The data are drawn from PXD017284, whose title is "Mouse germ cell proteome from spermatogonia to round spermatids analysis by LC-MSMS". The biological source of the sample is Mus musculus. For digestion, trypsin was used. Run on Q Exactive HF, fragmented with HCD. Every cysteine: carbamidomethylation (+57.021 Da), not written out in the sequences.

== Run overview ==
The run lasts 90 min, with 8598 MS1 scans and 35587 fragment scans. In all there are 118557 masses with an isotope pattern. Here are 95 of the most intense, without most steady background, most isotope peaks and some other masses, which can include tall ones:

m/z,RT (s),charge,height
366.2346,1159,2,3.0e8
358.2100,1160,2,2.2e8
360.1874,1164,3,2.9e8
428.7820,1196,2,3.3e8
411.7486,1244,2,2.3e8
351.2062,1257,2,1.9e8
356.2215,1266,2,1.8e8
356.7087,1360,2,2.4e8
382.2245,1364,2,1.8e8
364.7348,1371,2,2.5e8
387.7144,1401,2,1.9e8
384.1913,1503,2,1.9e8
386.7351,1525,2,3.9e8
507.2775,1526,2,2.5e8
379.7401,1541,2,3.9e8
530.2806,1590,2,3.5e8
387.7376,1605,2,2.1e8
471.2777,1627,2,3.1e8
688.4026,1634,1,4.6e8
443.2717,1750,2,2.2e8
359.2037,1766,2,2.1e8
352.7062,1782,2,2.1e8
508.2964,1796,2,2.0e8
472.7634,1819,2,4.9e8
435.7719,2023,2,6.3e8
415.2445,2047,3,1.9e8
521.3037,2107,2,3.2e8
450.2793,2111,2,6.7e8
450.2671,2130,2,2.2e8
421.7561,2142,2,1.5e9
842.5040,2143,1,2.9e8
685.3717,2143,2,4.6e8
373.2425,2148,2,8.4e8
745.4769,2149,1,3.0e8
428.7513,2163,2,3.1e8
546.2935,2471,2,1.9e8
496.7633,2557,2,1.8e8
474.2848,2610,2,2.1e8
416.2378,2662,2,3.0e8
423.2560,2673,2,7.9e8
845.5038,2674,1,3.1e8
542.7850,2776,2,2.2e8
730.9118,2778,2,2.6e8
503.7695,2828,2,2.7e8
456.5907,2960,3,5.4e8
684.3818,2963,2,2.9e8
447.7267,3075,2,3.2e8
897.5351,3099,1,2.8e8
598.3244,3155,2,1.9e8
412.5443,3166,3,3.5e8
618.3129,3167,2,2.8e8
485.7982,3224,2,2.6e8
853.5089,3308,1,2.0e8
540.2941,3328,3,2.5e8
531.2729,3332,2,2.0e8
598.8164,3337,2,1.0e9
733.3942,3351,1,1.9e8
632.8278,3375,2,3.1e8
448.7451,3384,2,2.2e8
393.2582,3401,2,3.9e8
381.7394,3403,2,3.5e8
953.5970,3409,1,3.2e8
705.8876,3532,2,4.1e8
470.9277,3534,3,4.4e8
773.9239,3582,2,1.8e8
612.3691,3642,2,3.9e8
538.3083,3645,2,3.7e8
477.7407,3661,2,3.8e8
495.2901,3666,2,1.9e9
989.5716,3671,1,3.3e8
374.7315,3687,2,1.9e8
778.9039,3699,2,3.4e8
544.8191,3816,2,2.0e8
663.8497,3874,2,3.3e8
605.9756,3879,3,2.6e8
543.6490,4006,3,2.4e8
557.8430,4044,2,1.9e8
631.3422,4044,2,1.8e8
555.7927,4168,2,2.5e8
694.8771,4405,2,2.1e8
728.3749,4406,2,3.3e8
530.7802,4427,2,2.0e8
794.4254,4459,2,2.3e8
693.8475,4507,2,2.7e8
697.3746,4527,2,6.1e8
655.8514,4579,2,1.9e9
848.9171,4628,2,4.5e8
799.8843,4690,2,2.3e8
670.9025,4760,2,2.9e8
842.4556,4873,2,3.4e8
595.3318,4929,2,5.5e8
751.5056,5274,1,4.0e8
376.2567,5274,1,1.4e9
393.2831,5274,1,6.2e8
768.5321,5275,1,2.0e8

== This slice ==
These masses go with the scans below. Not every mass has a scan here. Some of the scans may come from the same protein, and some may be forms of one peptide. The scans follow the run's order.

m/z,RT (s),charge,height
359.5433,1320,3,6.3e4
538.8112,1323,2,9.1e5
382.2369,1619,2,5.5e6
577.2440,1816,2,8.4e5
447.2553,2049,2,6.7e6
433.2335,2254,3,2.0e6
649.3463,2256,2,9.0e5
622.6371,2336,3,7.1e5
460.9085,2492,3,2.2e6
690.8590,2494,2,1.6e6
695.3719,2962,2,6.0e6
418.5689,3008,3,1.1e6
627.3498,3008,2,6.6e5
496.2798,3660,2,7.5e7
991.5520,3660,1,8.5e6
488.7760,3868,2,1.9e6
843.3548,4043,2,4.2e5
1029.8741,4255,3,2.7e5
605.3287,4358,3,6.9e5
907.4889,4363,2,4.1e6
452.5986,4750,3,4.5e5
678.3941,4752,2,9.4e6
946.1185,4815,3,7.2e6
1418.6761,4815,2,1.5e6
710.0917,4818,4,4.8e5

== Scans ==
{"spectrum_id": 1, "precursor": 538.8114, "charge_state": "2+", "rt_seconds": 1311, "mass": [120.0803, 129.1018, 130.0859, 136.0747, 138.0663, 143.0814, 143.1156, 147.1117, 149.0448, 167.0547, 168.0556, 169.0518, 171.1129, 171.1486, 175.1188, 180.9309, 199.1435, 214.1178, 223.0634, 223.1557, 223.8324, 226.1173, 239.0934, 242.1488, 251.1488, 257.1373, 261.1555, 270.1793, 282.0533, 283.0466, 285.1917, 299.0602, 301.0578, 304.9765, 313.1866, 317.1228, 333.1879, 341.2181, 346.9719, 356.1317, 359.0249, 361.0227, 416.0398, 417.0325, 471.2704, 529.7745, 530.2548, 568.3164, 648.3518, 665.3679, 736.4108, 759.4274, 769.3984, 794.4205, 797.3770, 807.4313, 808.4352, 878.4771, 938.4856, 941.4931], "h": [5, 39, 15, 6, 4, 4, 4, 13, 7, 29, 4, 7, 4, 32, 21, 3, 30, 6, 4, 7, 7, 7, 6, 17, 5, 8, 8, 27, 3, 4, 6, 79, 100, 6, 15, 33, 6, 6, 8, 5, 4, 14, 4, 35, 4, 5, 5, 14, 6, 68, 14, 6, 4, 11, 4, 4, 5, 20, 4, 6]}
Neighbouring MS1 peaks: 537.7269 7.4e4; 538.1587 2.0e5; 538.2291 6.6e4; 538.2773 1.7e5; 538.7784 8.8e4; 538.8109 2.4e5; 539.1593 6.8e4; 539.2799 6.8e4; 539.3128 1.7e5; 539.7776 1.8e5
Potential peptides:
1. VVAAAPPPGAAR [99%]
Assignments: 171.1486 (a2); 175.1188 (y1); 199.1435 (b2); 214.1178 (int. AAA); 226.1173 (int. PGA); 242.1488 (int. VAA); 270.1793 (b3); 313.1866 (int. VAAA); 333.1879 (y7^2); 341.2181 (b4); 471.2704 (y5); 568.3164 (y6); 648.3518 (y7-NH3); 665.3679 (y7); 736.4108 (y8); 807.4313 (y9); 878.4771 (y10)

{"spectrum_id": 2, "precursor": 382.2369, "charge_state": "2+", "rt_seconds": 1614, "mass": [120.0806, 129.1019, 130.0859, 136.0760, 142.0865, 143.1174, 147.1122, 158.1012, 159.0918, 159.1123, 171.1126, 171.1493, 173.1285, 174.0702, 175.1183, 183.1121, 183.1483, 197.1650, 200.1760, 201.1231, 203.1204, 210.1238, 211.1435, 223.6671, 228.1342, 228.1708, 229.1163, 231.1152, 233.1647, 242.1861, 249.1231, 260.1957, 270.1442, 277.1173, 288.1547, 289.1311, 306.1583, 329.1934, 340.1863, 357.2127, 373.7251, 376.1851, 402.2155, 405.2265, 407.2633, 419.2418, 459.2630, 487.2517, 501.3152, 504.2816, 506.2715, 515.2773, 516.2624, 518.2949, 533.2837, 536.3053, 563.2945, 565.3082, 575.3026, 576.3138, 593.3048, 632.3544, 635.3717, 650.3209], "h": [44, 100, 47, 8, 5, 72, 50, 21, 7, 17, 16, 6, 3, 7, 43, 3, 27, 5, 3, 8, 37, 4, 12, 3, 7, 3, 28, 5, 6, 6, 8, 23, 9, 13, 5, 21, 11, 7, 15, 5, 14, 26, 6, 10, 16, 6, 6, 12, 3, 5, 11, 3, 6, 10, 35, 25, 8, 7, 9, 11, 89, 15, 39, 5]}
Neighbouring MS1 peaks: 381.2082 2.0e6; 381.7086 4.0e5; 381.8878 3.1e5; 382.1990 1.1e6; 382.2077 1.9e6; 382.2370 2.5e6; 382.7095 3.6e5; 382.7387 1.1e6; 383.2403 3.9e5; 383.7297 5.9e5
Potential peptides: no peptide assigned

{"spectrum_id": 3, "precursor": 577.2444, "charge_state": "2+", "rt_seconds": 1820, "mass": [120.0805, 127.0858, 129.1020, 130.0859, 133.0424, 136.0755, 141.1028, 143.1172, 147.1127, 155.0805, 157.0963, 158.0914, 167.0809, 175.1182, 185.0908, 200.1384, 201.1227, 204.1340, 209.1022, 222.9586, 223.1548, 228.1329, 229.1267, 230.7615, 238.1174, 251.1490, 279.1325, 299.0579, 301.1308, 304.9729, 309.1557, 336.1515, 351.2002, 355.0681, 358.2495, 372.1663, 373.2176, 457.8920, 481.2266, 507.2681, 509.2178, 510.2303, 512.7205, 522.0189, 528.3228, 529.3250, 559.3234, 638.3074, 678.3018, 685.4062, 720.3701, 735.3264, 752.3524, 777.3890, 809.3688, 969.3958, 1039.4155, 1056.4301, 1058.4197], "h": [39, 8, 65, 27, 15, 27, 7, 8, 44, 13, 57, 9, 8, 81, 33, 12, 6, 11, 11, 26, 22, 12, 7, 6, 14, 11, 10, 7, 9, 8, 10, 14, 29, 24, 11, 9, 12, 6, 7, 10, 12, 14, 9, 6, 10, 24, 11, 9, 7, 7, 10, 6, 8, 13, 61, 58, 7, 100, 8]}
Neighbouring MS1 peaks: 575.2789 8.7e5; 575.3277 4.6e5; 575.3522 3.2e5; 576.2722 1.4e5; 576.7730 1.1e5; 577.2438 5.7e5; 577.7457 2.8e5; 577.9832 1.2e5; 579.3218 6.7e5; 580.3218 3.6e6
Potential peptides:
1. PSCGNMNFAR [99%]
Assignments: 120.0805 (immonium F); 133.0424 (immonium C(cam)); 157.0963 (a2); 158.0914 (y1-NH3); 167.0809 (b2-H2O); 175.1182 (y1); 185.0908 (b2); 229.1267 (y2-NH3); 507.2681 (y4); 638.3074 (y5); 735.3264 (y6-NH3); 752.3524 (y6); 809.3688 (y7); 969.3958 (y8); 1039.4155 (y9-NH3); 1056.4301 (y9)

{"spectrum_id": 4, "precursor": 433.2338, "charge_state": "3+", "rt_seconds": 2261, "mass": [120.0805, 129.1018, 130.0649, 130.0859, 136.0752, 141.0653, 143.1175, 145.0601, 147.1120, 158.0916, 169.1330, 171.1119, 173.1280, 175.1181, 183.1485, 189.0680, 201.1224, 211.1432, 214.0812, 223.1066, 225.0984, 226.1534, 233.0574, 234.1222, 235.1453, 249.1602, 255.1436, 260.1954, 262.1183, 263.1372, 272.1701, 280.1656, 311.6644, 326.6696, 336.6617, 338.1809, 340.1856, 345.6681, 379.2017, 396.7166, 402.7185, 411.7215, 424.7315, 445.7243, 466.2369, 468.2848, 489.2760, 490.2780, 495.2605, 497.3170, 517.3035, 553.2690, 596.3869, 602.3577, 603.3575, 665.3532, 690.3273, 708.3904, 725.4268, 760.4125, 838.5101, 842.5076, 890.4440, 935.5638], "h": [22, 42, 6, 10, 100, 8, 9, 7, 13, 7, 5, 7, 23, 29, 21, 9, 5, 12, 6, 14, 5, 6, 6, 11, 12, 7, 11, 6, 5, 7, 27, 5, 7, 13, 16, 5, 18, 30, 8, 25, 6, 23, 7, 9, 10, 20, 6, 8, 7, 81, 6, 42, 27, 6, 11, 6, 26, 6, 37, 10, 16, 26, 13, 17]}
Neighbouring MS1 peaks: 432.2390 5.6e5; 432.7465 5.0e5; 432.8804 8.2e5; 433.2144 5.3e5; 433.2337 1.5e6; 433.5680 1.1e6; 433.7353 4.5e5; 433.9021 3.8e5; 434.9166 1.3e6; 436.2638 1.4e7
Potential peptides:
1. MGSSPLEVPKPR [99%]
Assignments: 158.0916 (y1-NH3); 175.1181 (y1); 189.0680 (b2); 249.1602 (y4^2); 255.1436 (y2-NH3); 272.1701 (y2); 340.1856 (int. PLE); 468.2848 (y8^2); 497.3170 (y4); 596.3869 (y5); 725.4268 (y6); 838.5101 (y7); 935.5638 (y8)
Likely co-fragmented peptide: GSYVSIHSSGFR [z=3] - 145.0601 (b2); 466.2369 (y4); 553.2690 (y5); 690.3273 (y6); 890.4440 (y8)

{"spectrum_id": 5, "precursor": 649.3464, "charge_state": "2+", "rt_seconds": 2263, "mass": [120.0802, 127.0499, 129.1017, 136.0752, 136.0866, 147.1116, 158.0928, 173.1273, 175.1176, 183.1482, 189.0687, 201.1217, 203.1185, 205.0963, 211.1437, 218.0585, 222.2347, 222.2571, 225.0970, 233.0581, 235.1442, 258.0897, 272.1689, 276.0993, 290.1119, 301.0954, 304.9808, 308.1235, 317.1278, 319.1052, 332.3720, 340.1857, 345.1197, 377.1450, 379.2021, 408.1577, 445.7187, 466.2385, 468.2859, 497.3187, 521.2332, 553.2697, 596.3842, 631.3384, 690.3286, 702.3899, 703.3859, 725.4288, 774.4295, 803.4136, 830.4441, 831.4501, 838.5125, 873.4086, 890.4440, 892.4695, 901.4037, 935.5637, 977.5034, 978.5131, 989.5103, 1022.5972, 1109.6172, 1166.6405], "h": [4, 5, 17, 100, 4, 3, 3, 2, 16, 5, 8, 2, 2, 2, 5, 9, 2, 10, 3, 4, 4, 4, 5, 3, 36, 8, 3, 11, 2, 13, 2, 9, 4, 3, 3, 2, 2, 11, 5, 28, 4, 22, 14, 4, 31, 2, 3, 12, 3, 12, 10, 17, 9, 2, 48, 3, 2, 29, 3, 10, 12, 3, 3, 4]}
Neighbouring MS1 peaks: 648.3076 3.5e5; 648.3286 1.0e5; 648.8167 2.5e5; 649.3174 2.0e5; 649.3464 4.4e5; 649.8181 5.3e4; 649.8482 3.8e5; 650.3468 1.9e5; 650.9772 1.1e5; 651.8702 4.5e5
The same neutral mass as scan 4, in a different charge state and at about the same time. The peaks in common include scan 4's y1, y2, y4, y5, y6, y7, y8 and y8^2.
Potential peptides:
1. MGSSPLEVPKPR [99%]
Assignments: 158.0928 (y1-NH3); 175.1176 (y1); 189.0687 (b2); 258.0897 (b3-H2O); 272.1689 (y2); 276.0993 (b3); 340.1857 (int. PLE); 345.1197 (b4-H2O); 468.2859 (y8^2); 497.3187 (y4); 596.3842 (y5); 725.4288 (y6); 838.5125 (y7); 935.5637 (y8); 1022.5972 (y9); 1109.6172 (y10); 1166.6405 (y11)
Likely co-fragmented peptide: GSYVSIHSSGFR [z=2] - 308.1235 (b3); 466.2385 (y4); 553.2697 (y5); 690.3286 (y6); 803.4136 (y7); 890.4440 (y8); 989.5103 (y9)

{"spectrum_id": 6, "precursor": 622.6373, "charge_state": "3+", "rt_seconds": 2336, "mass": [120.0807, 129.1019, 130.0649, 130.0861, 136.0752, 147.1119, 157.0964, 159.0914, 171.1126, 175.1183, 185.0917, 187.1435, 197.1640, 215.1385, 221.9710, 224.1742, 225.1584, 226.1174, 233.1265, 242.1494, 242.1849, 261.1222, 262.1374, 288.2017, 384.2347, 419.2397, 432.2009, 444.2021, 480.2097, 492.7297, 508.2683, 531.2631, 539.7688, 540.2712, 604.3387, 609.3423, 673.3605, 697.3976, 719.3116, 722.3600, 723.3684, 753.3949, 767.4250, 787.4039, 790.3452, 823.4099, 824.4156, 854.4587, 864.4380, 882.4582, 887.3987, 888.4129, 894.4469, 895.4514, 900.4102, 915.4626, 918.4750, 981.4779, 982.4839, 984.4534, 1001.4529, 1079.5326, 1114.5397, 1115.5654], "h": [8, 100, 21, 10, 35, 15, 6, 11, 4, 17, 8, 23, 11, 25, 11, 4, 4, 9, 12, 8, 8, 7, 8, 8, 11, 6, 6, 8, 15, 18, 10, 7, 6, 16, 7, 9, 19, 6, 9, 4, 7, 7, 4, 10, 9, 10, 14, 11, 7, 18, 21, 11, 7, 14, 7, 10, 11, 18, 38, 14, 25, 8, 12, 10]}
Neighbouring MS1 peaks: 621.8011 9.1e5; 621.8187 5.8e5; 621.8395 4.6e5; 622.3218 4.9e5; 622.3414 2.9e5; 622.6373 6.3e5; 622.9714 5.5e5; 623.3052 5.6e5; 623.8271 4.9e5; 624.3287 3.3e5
Potential peptides:
1. RVQPQWSPPAGTEPCR [99%]
Assignments: 120.0807 (b2-NH3^2); 159.0914 (immonium W); 175.1183 (y1); 384.2347 (b3); 432.2009 (y3); 444.2021 (y8^2); 492.7297 (y9^2); 609.3423 (b5); 719.3116 (y6); 790.3452 (y7); 854.4587 (a7); 864.4380 (b7-H2O); 882.4582 (b7); 887.3987 (y8); 984.4534 (y9)

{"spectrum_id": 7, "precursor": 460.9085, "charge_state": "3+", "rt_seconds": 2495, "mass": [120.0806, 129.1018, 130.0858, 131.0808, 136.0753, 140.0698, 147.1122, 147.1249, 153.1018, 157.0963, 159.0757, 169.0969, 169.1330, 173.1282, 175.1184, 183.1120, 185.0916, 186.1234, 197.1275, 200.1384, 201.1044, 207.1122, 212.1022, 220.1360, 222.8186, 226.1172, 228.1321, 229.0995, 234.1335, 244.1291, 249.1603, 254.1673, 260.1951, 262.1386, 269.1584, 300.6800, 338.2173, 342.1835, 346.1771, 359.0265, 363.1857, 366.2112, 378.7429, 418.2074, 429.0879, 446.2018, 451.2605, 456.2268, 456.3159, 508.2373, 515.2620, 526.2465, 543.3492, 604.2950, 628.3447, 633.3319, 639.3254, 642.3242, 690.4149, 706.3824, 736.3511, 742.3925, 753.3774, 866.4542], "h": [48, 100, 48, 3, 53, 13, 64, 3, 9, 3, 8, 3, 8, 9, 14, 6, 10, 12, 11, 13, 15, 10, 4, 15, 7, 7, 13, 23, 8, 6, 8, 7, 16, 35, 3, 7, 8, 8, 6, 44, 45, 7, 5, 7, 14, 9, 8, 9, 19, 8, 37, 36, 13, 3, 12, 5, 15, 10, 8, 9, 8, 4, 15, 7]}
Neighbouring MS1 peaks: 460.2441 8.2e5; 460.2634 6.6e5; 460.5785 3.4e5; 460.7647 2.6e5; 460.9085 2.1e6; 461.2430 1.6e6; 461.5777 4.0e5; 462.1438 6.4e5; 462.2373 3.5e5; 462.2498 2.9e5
Potential peptides:
1. TGKPMINLYTDK [99%]
Assignments: 129.1018 (y1-H2O); 130.0858 (y1-NH3); 131.0808 (a2); 136.0753 (immonium Y); 147.1122 (y1); 159.0757 (b2); 186.1234 (int. GK); 200.1384 (int. IN-CO); 201.1044 (int. PM-CO); 228.1321 (int. IN); 229.0995 (int. PM); 244.1291 (y2-H2O); 262.1386 (y2); 269.1584 (b3-H2O); 342.1835 (int. PMI); 363.1857 (y3); 366.2112 (b4-H2O); 456.2268 (int. PMIN); 508.2373 (y4-H2O); 515.2620 (b5); 526.2465 (y4); 628.3447 (b6); 639.3254 (y5); 736.3511 (y6-NH3); 742.3925 (b7); 753.3774 (y6); 866.4542 (y7)

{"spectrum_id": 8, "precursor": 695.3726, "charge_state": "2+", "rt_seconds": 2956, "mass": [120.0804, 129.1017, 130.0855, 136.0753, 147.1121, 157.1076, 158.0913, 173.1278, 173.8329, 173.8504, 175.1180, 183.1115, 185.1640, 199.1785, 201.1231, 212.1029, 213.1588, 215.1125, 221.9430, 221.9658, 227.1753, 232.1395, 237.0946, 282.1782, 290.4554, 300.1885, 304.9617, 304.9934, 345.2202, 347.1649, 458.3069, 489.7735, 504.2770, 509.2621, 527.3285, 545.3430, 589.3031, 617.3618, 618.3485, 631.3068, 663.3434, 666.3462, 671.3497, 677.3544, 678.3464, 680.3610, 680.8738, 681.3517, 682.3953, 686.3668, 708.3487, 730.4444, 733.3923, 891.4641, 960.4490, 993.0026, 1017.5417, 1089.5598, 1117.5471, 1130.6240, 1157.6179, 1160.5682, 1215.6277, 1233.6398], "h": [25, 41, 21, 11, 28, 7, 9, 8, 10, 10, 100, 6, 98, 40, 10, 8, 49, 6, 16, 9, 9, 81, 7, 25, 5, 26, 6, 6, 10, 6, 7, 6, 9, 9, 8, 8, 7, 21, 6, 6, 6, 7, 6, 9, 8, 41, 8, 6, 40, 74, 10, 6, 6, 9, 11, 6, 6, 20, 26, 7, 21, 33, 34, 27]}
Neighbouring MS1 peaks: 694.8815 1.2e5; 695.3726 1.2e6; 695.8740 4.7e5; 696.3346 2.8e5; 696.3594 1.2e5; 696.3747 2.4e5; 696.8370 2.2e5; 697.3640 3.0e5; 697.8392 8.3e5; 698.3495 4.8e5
Potential peptides:
1. VISLSGEHSIIGR with a sodium ion in place of a proton (+21.982 Da) (unlocalised) [90%]
Assignments: 157.1076 (y1-H2O); 158.0913 (y1-NH3); 173.1278 (int. IS-CO); 175.1180 (y1); 183.1115 (int. IS-H2O); 185.1640 (a2); 199.1785 (int. II-CO); 201.1231 (int. IS); 213.1588 (b2); 215.1125 (y2-NH3); 227.1753 (int. II); 232.1395 (y2); 282.1782 (b3-H2O); 300.1885 (b3); 345.2202 (y3); 458.3069 (y4); 527.3285 (y5-H2O); 545.3430 (y5); 589.3031 (y11^2); 682.3953 (y6); 686.3668 (p-H2O^2); 708.3487 (b7); 960.4490 (y9-NH3); 1160.5682 (y11-NH3); 1215.6277 (b12)

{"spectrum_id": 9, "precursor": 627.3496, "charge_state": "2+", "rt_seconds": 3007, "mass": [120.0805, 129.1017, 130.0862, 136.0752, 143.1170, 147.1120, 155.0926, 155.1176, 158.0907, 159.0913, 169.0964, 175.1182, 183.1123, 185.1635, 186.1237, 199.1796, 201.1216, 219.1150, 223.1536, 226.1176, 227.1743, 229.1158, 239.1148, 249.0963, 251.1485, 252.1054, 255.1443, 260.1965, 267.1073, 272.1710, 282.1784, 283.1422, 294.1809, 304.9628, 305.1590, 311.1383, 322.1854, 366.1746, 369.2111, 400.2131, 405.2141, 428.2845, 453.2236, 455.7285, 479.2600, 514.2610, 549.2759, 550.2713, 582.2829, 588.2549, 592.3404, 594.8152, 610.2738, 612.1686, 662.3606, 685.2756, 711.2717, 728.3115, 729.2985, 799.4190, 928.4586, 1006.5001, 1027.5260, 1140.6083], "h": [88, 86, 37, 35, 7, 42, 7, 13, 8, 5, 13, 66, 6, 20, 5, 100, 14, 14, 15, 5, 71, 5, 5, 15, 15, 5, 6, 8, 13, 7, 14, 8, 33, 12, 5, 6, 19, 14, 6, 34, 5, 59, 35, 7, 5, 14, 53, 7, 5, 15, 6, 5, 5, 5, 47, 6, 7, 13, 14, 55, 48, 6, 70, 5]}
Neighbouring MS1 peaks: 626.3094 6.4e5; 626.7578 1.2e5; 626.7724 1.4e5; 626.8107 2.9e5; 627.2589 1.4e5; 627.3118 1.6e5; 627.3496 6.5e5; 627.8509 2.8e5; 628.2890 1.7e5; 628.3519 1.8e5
Potential peptides:
1. IIVEHISTWR [99%]
Assignments: 158.0907 (y1-NH3); 159.0913 (immonium W); 175.1182 (y1); 183.1123 (int. IS-H2O); 199.1796 (a2); 201.1216 (int. IS); 223.1536 (int. HI-CO); 227.1743 (b2); 229.1158 (int. VE); 239.1148 (int. EH-CO); 249.0963 (int. EH-H2O); 251.1485 (int. HI); 267.1073 (int. EH); 366.1746 (int. VEH); 400.2131 (y6^2); 455.7285 (y7-H2O^2); 479.2600 (int. IVEH); 514.2610 (y8^2); 549.2759 (y4); 592.3404 (b5); 662.3606 (y5); 799.4190 (y6); 928.4586 (y7); 1027.5260 (y8); 1140.6083 (y9)

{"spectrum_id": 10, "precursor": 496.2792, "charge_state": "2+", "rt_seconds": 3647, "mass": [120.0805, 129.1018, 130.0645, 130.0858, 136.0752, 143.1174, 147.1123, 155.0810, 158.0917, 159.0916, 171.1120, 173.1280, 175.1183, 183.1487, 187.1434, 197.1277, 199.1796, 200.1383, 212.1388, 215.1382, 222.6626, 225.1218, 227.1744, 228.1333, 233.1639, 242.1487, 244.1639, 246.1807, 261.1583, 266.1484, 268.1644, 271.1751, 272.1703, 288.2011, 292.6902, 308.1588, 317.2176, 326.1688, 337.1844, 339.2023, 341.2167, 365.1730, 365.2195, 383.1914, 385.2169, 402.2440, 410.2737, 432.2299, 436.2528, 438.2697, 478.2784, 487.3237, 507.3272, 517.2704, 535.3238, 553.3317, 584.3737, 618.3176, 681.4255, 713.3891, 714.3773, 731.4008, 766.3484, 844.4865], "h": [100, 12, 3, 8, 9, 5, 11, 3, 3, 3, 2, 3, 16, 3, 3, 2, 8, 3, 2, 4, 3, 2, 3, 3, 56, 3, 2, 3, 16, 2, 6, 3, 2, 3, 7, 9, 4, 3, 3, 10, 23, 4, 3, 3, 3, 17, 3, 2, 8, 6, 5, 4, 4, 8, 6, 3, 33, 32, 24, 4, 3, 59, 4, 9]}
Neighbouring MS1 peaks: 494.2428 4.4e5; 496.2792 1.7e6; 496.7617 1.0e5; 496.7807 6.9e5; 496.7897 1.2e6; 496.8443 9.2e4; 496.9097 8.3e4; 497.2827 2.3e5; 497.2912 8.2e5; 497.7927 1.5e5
Potential peptides:
1. FLLTDNLR [99%]
Assignments: 120.0805 (immonium F); 158.0917 (y1-NH3); 175.1183 (y1); 187.1434 (int. LT-CO); 197.1277 (int. LT-H2O); 199.1796 (int. LL-CO); 200.1383 (int. NL-CO); 215.1382 (int. LT); 227.1744 (int. LL); 228.1333 (int. NL); 233.1639 (a2); 261.1583 (b2); 271.1751 (y2-NH3); 288.2011 (y2); 385.2169 (y3-NH3); 402.2440 (y3); 517.2704 (y4); 618.3176 (y5); 713.3891 (y6-H2O); 714.3773 (y6-NH3); 731.4008 (y6); 844.4865 (y7)

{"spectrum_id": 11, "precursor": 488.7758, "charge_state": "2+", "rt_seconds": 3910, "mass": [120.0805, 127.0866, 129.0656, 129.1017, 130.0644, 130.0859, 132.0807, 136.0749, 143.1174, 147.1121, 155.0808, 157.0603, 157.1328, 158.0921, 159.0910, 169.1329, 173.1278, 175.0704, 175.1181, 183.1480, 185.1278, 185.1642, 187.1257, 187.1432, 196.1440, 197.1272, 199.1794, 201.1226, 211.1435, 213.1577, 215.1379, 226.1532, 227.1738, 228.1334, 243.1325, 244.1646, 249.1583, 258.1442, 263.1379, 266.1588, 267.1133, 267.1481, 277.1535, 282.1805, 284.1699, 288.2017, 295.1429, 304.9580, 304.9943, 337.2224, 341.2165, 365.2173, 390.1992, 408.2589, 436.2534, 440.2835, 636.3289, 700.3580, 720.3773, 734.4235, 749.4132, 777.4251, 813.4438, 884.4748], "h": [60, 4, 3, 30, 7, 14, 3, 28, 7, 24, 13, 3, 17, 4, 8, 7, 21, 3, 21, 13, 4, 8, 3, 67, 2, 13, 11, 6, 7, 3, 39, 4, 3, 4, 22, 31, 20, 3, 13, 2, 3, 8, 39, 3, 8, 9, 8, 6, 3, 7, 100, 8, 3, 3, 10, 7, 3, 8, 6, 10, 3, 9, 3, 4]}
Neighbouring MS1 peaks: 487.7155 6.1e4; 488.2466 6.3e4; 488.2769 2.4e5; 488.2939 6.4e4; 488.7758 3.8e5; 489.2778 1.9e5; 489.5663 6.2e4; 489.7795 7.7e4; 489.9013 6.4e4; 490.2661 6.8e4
Potential peptides:
1. LEFFVPPK [99%]
Assignments: 120.0805 (immonium F); 129.1017 (y1-H2O); 130.0859 (y1-NH3); 147.1121 (y1); 215.1379 (a2); 226.1532 (y2-H2O); 243.1325 (b2); 244.1646 (y2); 341.2165 (y3); 390.1992 (b3); 440.2835 (y4); 636.3289 (b5); 734.4235 (y6)

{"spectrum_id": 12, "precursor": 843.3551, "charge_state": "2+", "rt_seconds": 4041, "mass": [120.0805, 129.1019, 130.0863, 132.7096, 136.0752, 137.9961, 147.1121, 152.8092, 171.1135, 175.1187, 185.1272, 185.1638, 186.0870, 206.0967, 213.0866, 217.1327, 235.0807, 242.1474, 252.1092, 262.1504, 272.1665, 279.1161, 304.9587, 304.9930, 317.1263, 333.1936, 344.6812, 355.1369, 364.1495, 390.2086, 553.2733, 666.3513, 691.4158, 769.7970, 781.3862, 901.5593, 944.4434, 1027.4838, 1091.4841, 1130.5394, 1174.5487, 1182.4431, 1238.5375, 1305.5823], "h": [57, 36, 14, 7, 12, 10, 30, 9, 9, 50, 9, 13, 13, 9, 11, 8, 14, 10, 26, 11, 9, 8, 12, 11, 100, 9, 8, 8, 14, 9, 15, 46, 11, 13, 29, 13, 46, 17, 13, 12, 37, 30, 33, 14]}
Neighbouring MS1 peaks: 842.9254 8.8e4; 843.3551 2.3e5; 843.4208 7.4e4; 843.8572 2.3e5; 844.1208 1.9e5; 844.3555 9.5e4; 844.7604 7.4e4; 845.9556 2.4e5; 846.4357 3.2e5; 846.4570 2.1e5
Potential peptides:
1. MGQMFM[+15.9949]YDLYQSR [99%]
Assignments: 120.0805 (immonium F); 136.0752 (immonium Y); 175.1187 (y1); 186.0870 (int. GQ); 262.1504 (y2); 279.1161 (int. MF); 317.1263 (b3); 390.2086 (y3); 553.2733 (y4); 666.3513 (y5); 781.3862 (y6); 944.4434 (y7); 1027.4838 (y8-CH4SO); 1091.4841 (y8); 1174.5487 (y9-CH4SO); 1238.5375 (y9); 1305.5823 (y10-CH4SO)

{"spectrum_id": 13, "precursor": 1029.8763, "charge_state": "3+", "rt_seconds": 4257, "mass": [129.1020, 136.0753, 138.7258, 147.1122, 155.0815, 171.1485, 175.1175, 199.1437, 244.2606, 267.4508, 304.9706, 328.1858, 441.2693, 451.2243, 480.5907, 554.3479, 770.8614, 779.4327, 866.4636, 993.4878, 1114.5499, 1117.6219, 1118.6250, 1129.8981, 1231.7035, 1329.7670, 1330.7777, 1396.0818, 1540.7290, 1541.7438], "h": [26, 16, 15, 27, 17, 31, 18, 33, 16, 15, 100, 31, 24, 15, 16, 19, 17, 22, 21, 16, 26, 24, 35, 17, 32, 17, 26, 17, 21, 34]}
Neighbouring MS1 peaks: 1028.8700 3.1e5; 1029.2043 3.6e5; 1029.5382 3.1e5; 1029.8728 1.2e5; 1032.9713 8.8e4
Potential peptides: not identified

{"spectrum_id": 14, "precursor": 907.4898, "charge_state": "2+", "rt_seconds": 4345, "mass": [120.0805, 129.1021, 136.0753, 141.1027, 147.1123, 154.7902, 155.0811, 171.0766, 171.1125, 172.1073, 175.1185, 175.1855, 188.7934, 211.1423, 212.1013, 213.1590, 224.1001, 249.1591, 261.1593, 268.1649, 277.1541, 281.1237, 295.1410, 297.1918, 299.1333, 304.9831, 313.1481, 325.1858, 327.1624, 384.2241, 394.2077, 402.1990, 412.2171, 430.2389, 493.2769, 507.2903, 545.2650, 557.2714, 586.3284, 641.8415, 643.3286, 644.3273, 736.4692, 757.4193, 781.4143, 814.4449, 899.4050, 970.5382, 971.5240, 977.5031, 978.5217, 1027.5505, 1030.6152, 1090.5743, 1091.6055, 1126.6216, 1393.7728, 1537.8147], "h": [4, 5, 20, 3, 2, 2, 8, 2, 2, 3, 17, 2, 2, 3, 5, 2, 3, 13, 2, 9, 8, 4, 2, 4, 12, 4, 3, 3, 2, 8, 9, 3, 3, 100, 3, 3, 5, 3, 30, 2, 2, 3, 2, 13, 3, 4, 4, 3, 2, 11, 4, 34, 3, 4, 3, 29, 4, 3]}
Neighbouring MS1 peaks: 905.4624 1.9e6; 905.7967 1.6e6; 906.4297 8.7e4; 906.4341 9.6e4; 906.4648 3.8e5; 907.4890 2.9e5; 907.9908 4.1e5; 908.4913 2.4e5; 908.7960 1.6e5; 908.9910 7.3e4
Potential peptides:
1. LYSGPGIVGNVLVDPSAR [99%]
Assignments: 136.0753 (immonium Y); 155.0811 (int. GP); 171.1125 (int. GI); 175.1185 (y1); 212.1013 (int. GPG); 213.1590 (int. IV); 249.1591 (a2); 268.1649 (int. PGI); 277.1541 (b2); 299.1333 (int. SGPG); 325.1858 (int. GPGI); 384.2241 (int. IVGN); 430.2389 (y4); 545.2650 (y5); 557.2714 (b6-H2O); 644.3273 (y6); 757.4193 (y7); 970.5382 (y9); 1027.5505 (y10); 1126.6216 (y11); 1393.7728 (y14); 1537.8147 (y16)

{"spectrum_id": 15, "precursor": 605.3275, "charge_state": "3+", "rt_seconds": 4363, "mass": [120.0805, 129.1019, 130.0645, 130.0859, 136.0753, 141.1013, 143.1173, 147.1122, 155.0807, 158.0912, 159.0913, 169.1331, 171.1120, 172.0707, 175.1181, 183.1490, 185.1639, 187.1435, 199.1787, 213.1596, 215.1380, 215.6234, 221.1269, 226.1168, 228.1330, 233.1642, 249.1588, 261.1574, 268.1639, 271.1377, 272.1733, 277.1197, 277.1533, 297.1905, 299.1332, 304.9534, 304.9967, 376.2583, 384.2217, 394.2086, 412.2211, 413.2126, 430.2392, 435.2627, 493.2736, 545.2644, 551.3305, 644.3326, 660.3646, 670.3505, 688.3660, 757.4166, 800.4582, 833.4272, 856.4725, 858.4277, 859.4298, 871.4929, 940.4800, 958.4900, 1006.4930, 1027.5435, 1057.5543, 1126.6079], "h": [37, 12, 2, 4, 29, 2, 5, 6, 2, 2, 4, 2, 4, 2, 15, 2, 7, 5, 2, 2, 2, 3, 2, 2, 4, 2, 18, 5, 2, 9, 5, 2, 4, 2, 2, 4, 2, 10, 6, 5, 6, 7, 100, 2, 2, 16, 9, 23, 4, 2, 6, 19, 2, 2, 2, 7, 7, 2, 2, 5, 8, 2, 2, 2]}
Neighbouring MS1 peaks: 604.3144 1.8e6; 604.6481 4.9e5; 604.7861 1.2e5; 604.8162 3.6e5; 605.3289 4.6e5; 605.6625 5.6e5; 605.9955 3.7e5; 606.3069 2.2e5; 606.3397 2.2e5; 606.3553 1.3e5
The same neutral mass as scan 14, at another charge and at about the same time. The peaks in common include scan 14's b2, y1, y4, y5, y6, y7, y10 and y11.
Potential peptides:
1. LYSGPGIVGNVLVDPSAR [99%]
Assignments: 136.0753 (immonium Y); 143.1173 (int. GI-CO); 155.0807 (int. GP); 158.0912 (y1-NH3); 171.1120 (int. GI); 172.0707 (int. GN); 175.1181 (y1); 185.1639 (int. IV-CO); 213.1596 (int. IV); 215.6234 (y4^2); 249.1588 (a2); 268.1639 (int. PGI); 271.1377 (int. VGN); 277.1533 (b2); 299.1332 (int. SGPG); 384.2217 (int. IVGN); 412.2211 (y4-H2O); 413.2126 (y4-NH3); 430.2392 (y4); 545.2644 (y5); 644.3326 (y6); 660.3646 (a7); 670.3505 (b7-H2O); 688.3660 (b7); 757.4166 (y7); 856.4725 (y8); 940.4800 (b10-H2O); 958.4900 (b10); 1027.5435 (y10); 1057.5543 (b11); 1126.6079 (y11)

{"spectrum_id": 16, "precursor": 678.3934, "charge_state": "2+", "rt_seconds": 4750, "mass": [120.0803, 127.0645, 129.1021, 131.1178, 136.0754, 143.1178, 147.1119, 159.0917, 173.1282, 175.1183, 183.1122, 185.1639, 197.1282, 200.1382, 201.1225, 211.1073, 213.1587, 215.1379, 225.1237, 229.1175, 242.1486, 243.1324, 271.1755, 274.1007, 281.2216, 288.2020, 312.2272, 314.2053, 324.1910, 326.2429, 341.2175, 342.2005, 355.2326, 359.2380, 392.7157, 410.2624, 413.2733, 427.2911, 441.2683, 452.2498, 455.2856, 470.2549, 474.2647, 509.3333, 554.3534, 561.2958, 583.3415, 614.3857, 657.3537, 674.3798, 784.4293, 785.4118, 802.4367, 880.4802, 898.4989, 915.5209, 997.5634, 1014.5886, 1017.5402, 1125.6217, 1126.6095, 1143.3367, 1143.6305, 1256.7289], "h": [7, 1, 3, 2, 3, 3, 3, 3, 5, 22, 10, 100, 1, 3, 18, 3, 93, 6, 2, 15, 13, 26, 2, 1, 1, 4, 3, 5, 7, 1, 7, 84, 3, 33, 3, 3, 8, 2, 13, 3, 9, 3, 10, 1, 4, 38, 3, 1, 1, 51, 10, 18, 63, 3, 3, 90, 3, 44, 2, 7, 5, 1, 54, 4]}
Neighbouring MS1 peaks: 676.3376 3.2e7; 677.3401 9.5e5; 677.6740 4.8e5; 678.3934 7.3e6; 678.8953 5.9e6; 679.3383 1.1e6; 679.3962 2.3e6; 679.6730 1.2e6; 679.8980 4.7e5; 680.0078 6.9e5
Potential peptides:
1. VLEVLQLSDALR [99%]
Assignments: 173.1282 (int. LS-CO); 175.1183 (y1); 183.1122 (int. LS-H2O); 185.1639 (a2); 201.1225 (int. LS); 211.1073 (int. EV-H2O); 213.1587 (b2); 215.1379 (int. LE-CO); 225.1237 (int. LE-H2O); 229.1175 (int. EV); 242.1486 (int. LQ); 243.1324 (int. LE); 271.1755 (y2-NH3); 274.1007 (int. SDA); 288.2020 (y2); 314.2053 (a3); 324.1910 (b3-H2O); 341.2175 (int. VLQ); 342.2005 (b3); 355.2326 (int. LQL); 359.2380 (y3); 392.7157 (y7-H2O^2); 413.2733 (a4); 441.2683 (b4); 455.2856 (int. LEVL); 470.2549 (int. EVLQ); 474.2647 (y4); 554.3534 (b5); 561.2958 (y5); 657.3537 (y6-NH3); 674.3798 (y6); 784.4293 (y7-H2O); 785.4118 (y7-NH3); 802.4367 (y7); 898.4989 (y8-NH3); 915.5209 (y8); 1014.5886 (y9); 1125.6217 (y10-H2O); 1126.6095 (y10-NH3); 1143.6305 (y10)

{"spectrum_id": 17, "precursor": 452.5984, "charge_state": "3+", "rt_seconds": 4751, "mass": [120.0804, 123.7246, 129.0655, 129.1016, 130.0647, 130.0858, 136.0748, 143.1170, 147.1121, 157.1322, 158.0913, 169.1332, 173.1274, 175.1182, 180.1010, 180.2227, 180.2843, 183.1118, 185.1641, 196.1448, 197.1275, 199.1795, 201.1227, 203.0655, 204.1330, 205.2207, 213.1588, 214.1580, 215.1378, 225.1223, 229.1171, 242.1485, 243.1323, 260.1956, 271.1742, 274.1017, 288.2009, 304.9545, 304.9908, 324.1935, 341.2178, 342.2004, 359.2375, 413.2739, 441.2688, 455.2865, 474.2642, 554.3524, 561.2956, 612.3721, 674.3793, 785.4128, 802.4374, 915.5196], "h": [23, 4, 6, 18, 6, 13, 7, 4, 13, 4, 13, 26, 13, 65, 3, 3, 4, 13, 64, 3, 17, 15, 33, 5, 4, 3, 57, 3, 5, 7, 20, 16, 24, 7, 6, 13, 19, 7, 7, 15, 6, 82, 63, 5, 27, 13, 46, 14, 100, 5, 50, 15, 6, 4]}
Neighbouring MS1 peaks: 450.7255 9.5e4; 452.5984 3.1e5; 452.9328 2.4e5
The same neutral mass as scan 16, at another charge and at about the same time. Shared peaks include that scan's y1, y2, y3, y4, y5, y6, y7 and y8.
Potential peptides:
1. VLEVLQLSDALR [99%]
Assignments: 158.0913 (y1-NH3); 173.1274 (int. LS-CO); 175.1182 (y1); 183.1118 (int. LS-H2O); 185.1641 (a2); 201.1227 (int. LS); 203.0655 (int. SD); 213.1588 (b2); 215.1378 (int. LE-CO); 225.1223 (int. LE-H2O); 229.1171 (int. EV); 242.1485 (int. LQ); 243.1323 (int. LE); 271.1742 (y2-NH3); 274.1017 (int. SDA); 288.2009 (y2); 324.1935 (b3-H2O); 341.2178 (int. VLQ); 342.2004 (b3); 359.2375 (y3); 413.2739 (a4); 441.2688 (b4); 455.2865 (int. LEVL); 474.2642 (y4); 554.3524 (b5); 561.2956 (y5); 674.3793 (y6); 785.4128 (y7-NH3); 802.4374 (y7); 915.5196 (y8)

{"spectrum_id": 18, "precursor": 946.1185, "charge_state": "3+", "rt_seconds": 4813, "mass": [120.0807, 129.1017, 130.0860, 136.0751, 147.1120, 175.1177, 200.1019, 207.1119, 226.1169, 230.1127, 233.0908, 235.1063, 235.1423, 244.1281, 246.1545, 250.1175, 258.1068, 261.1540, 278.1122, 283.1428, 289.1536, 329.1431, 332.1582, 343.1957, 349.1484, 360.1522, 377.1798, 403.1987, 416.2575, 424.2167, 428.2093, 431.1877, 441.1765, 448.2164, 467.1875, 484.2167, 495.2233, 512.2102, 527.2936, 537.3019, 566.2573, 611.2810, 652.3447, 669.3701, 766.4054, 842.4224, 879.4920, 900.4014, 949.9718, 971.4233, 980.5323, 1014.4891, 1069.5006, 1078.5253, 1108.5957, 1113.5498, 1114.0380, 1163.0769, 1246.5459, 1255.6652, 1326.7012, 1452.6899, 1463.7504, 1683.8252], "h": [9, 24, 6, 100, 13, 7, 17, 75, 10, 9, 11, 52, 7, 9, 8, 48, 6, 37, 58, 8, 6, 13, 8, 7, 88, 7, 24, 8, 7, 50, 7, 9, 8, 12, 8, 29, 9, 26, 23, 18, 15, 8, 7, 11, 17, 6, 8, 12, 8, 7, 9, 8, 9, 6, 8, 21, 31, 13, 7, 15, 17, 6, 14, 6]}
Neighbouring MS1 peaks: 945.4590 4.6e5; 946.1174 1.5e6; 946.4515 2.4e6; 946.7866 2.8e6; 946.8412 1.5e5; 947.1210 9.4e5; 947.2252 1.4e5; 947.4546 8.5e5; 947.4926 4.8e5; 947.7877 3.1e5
Potential peptides:
1. AYNYVAQEVDGYHAFQTLTQIYNK [99%]
Assignments: 120.0807 (immonium F); 129.1017 (y1-H2O); 130.0860 (y1-NH3); 136.0751 (immonium Y); 147.1120 (y1); 200.1019 (int. AQ); 207.1119 (a2); 230.1127 (int. QT); 235.1063 (b2); 244.1281 (y2-NH3); 250.1175 (int. YN-CO); 258.1068 (int. QE); 261.1540 (y2); 278.1122 (int. YN); 329.1431 (int. AQE); 343.1957 (int. QTL); 349.1484 (b3); 377.1798 (int. NYV); 424.2167 (y3); 428.2093 (int. VAQE); 441.1765 (int. YNY); 448.2164 (int. NYVA); 484.2167 (a4); 512.2102 (b4); 537.3019 (y4); 611.2810 (b5); 766.4054 (y6); 842.4224 (y14^2); 879.4920 (y7); 980.5323 (y8); 1069.5006 (y18-NH3^2); 1108.5957 (y9); 1113.5498 (y19^2); 1163.0769 (y20^2); 1255.6652 (y10); 1326.7012 (y11); 1463.7504 (y12); 1683.8252 (y14)

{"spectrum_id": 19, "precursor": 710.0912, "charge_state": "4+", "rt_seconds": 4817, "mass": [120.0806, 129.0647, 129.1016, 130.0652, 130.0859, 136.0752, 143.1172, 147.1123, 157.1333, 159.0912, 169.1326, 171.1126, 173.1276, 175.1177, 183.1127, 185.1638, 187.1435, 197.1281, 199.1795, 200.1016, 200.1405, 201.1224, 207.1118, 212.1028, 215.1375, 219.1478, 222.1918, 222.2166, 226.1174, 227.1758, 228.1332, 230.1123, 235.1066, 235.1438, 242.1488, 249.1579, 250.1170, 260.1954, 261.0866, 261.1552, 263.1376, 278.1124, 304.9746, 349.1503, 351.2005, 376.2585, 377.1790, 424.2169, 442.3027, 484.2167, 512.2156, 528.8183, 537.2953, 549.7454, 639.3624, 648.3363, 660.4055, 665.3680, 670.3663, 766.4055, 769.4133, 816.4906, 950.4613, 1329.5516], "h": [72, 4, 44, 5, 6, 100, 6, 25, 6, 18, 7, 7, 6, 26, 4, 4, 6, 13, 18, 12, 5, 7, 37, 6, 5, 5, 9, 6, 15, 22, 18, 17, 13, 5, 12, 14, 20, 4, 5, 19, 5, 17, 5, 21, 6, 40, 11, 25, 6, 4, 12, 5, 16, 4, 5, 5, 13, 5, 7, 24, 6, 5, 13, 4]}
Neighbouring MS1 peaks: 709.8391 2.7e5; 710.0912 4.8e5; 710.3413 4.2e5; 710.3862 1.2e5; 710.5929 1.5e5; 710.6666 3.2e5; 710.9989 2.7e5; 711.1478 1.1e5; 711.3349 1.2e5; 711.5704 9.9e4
Potential peptides:
1. AYNYVAQEVDGYHAFQTLTQIYNK picked at isotope +1 [90%]
Assignments: 120.0806 (immonium F); 129.1016 (y1-H2O); 130.0859 (y1-NH3); 136.0752 (immonium Y); 143.1172 (int. VA-CO); 147.1123 (y1); 171.1126 (int. VA); 187.1435 (int. TL-CO); 197.1281 (int. TL-H2O); 200.1016 (int. AQ); 207.1118 (a2); 212.1028 (int. QT-H2O); 215.1375 (int. TL); 230.1123 (int. QT); 235.1066 (b2); 235.1438 (int. YV-CO); 242.1488 (int. QI); 250.1170 (int. YN-CO); 261.1552 (y2); 263.1376 (int. YV); 278.1124 (int. YN); 349.1503 (b3); 377.1790 (int. NYV); 424.2169 (y3); 484.2167 (a4); 512.2156 (b4); 537.2953 (y4); 648.3363 (y5-NH3); 766.4055 (y6)

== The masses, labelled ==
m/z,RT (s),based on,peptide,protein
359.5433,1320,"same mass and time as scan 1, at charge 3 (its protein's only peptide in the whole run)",VVAAAPPPGAAR,Ccdc9 (rests on one peptide)
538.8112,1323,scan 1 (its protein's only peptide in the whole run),VVAAAPPPGAAR,Ccdc9 (rests on one peptide)
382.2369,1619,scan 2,unlabelled,-
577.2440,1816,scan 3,PSCGNMNFAR,Taf15
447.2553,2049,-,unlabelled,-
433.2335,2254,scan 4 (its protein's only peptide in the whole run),MGSSPLEVPKPR,Mtmr14 (rests on one peptide)
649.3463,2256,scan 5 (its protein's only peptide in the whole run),MGSSPLEVPKPR,Mtmr14 (rests on one peptide)
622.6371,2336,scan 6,RVQPQWSPPAGTEPCR,Cars1
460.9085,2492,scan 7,TGKPMINLYTDK,Taf15
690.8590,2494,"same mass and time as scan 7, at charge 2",TGKPMINLYTDK,Taf15
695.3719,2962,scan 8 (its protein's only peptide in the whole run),VISLSGEHSIIGR with a sodium ion in place of a proton (+21.982 Da); the site is not settled,Sod1 (rests on one peptide)
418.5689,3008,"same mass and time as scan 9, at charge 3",IIVEHISTWR,Commd9
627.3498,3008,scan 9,IIVEHISTWR,Commd9
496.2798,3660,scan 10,FLLTDNLR,Clca3a1
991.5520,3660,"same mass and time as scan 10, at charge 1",FLLTDNLR,Clca3a1
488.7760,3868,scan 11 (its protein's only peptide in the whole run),LEFFVPPK,Sh2b1 (or a close relative) (rests on one peptide)
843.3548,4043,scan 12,MGQMFM[+15.9949]YDLYQSR,Cpsf2
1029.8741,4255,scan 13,unlabelled,-
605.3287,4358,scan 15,LYSGPGIVGNVLVDPSAR,Gmppb
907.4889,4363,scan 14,LYSGPGIVGNVLVDPSAR,Gmppb
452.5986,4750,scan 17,VLEVLQLSDALR,Cars1
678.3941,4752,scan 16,VLEVLQLSDALR,Cars1
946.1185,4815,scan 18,AYNYVAQEVDGYHAFQTLTQIYNK,Uggt1
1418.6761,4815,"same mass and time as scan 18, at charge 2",AYNYVAQEVDGYHAFQTLTQIYNK,Uggt1
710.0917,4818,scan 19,AYNYVAQEVDGYHAFQTLTQIYNK picked at isotope +1,Uggt1

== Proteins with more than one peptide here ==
- Scans 3 and 7: 2 peptides of TAF15 RNA polymerase II, TATA box binding protein (TBP)-associated factor (Taf15, Q8BQ46). These scans cover residues 264-275 and 361-370 of its 557 residues.
- Scans 6, 16 and 17: 2 peptides of Cysteine--tRNA ligase, cytoplasmic (Cars1, Q9ER72). These scans cover residues 96-111 and 690-701 of its 831 residues.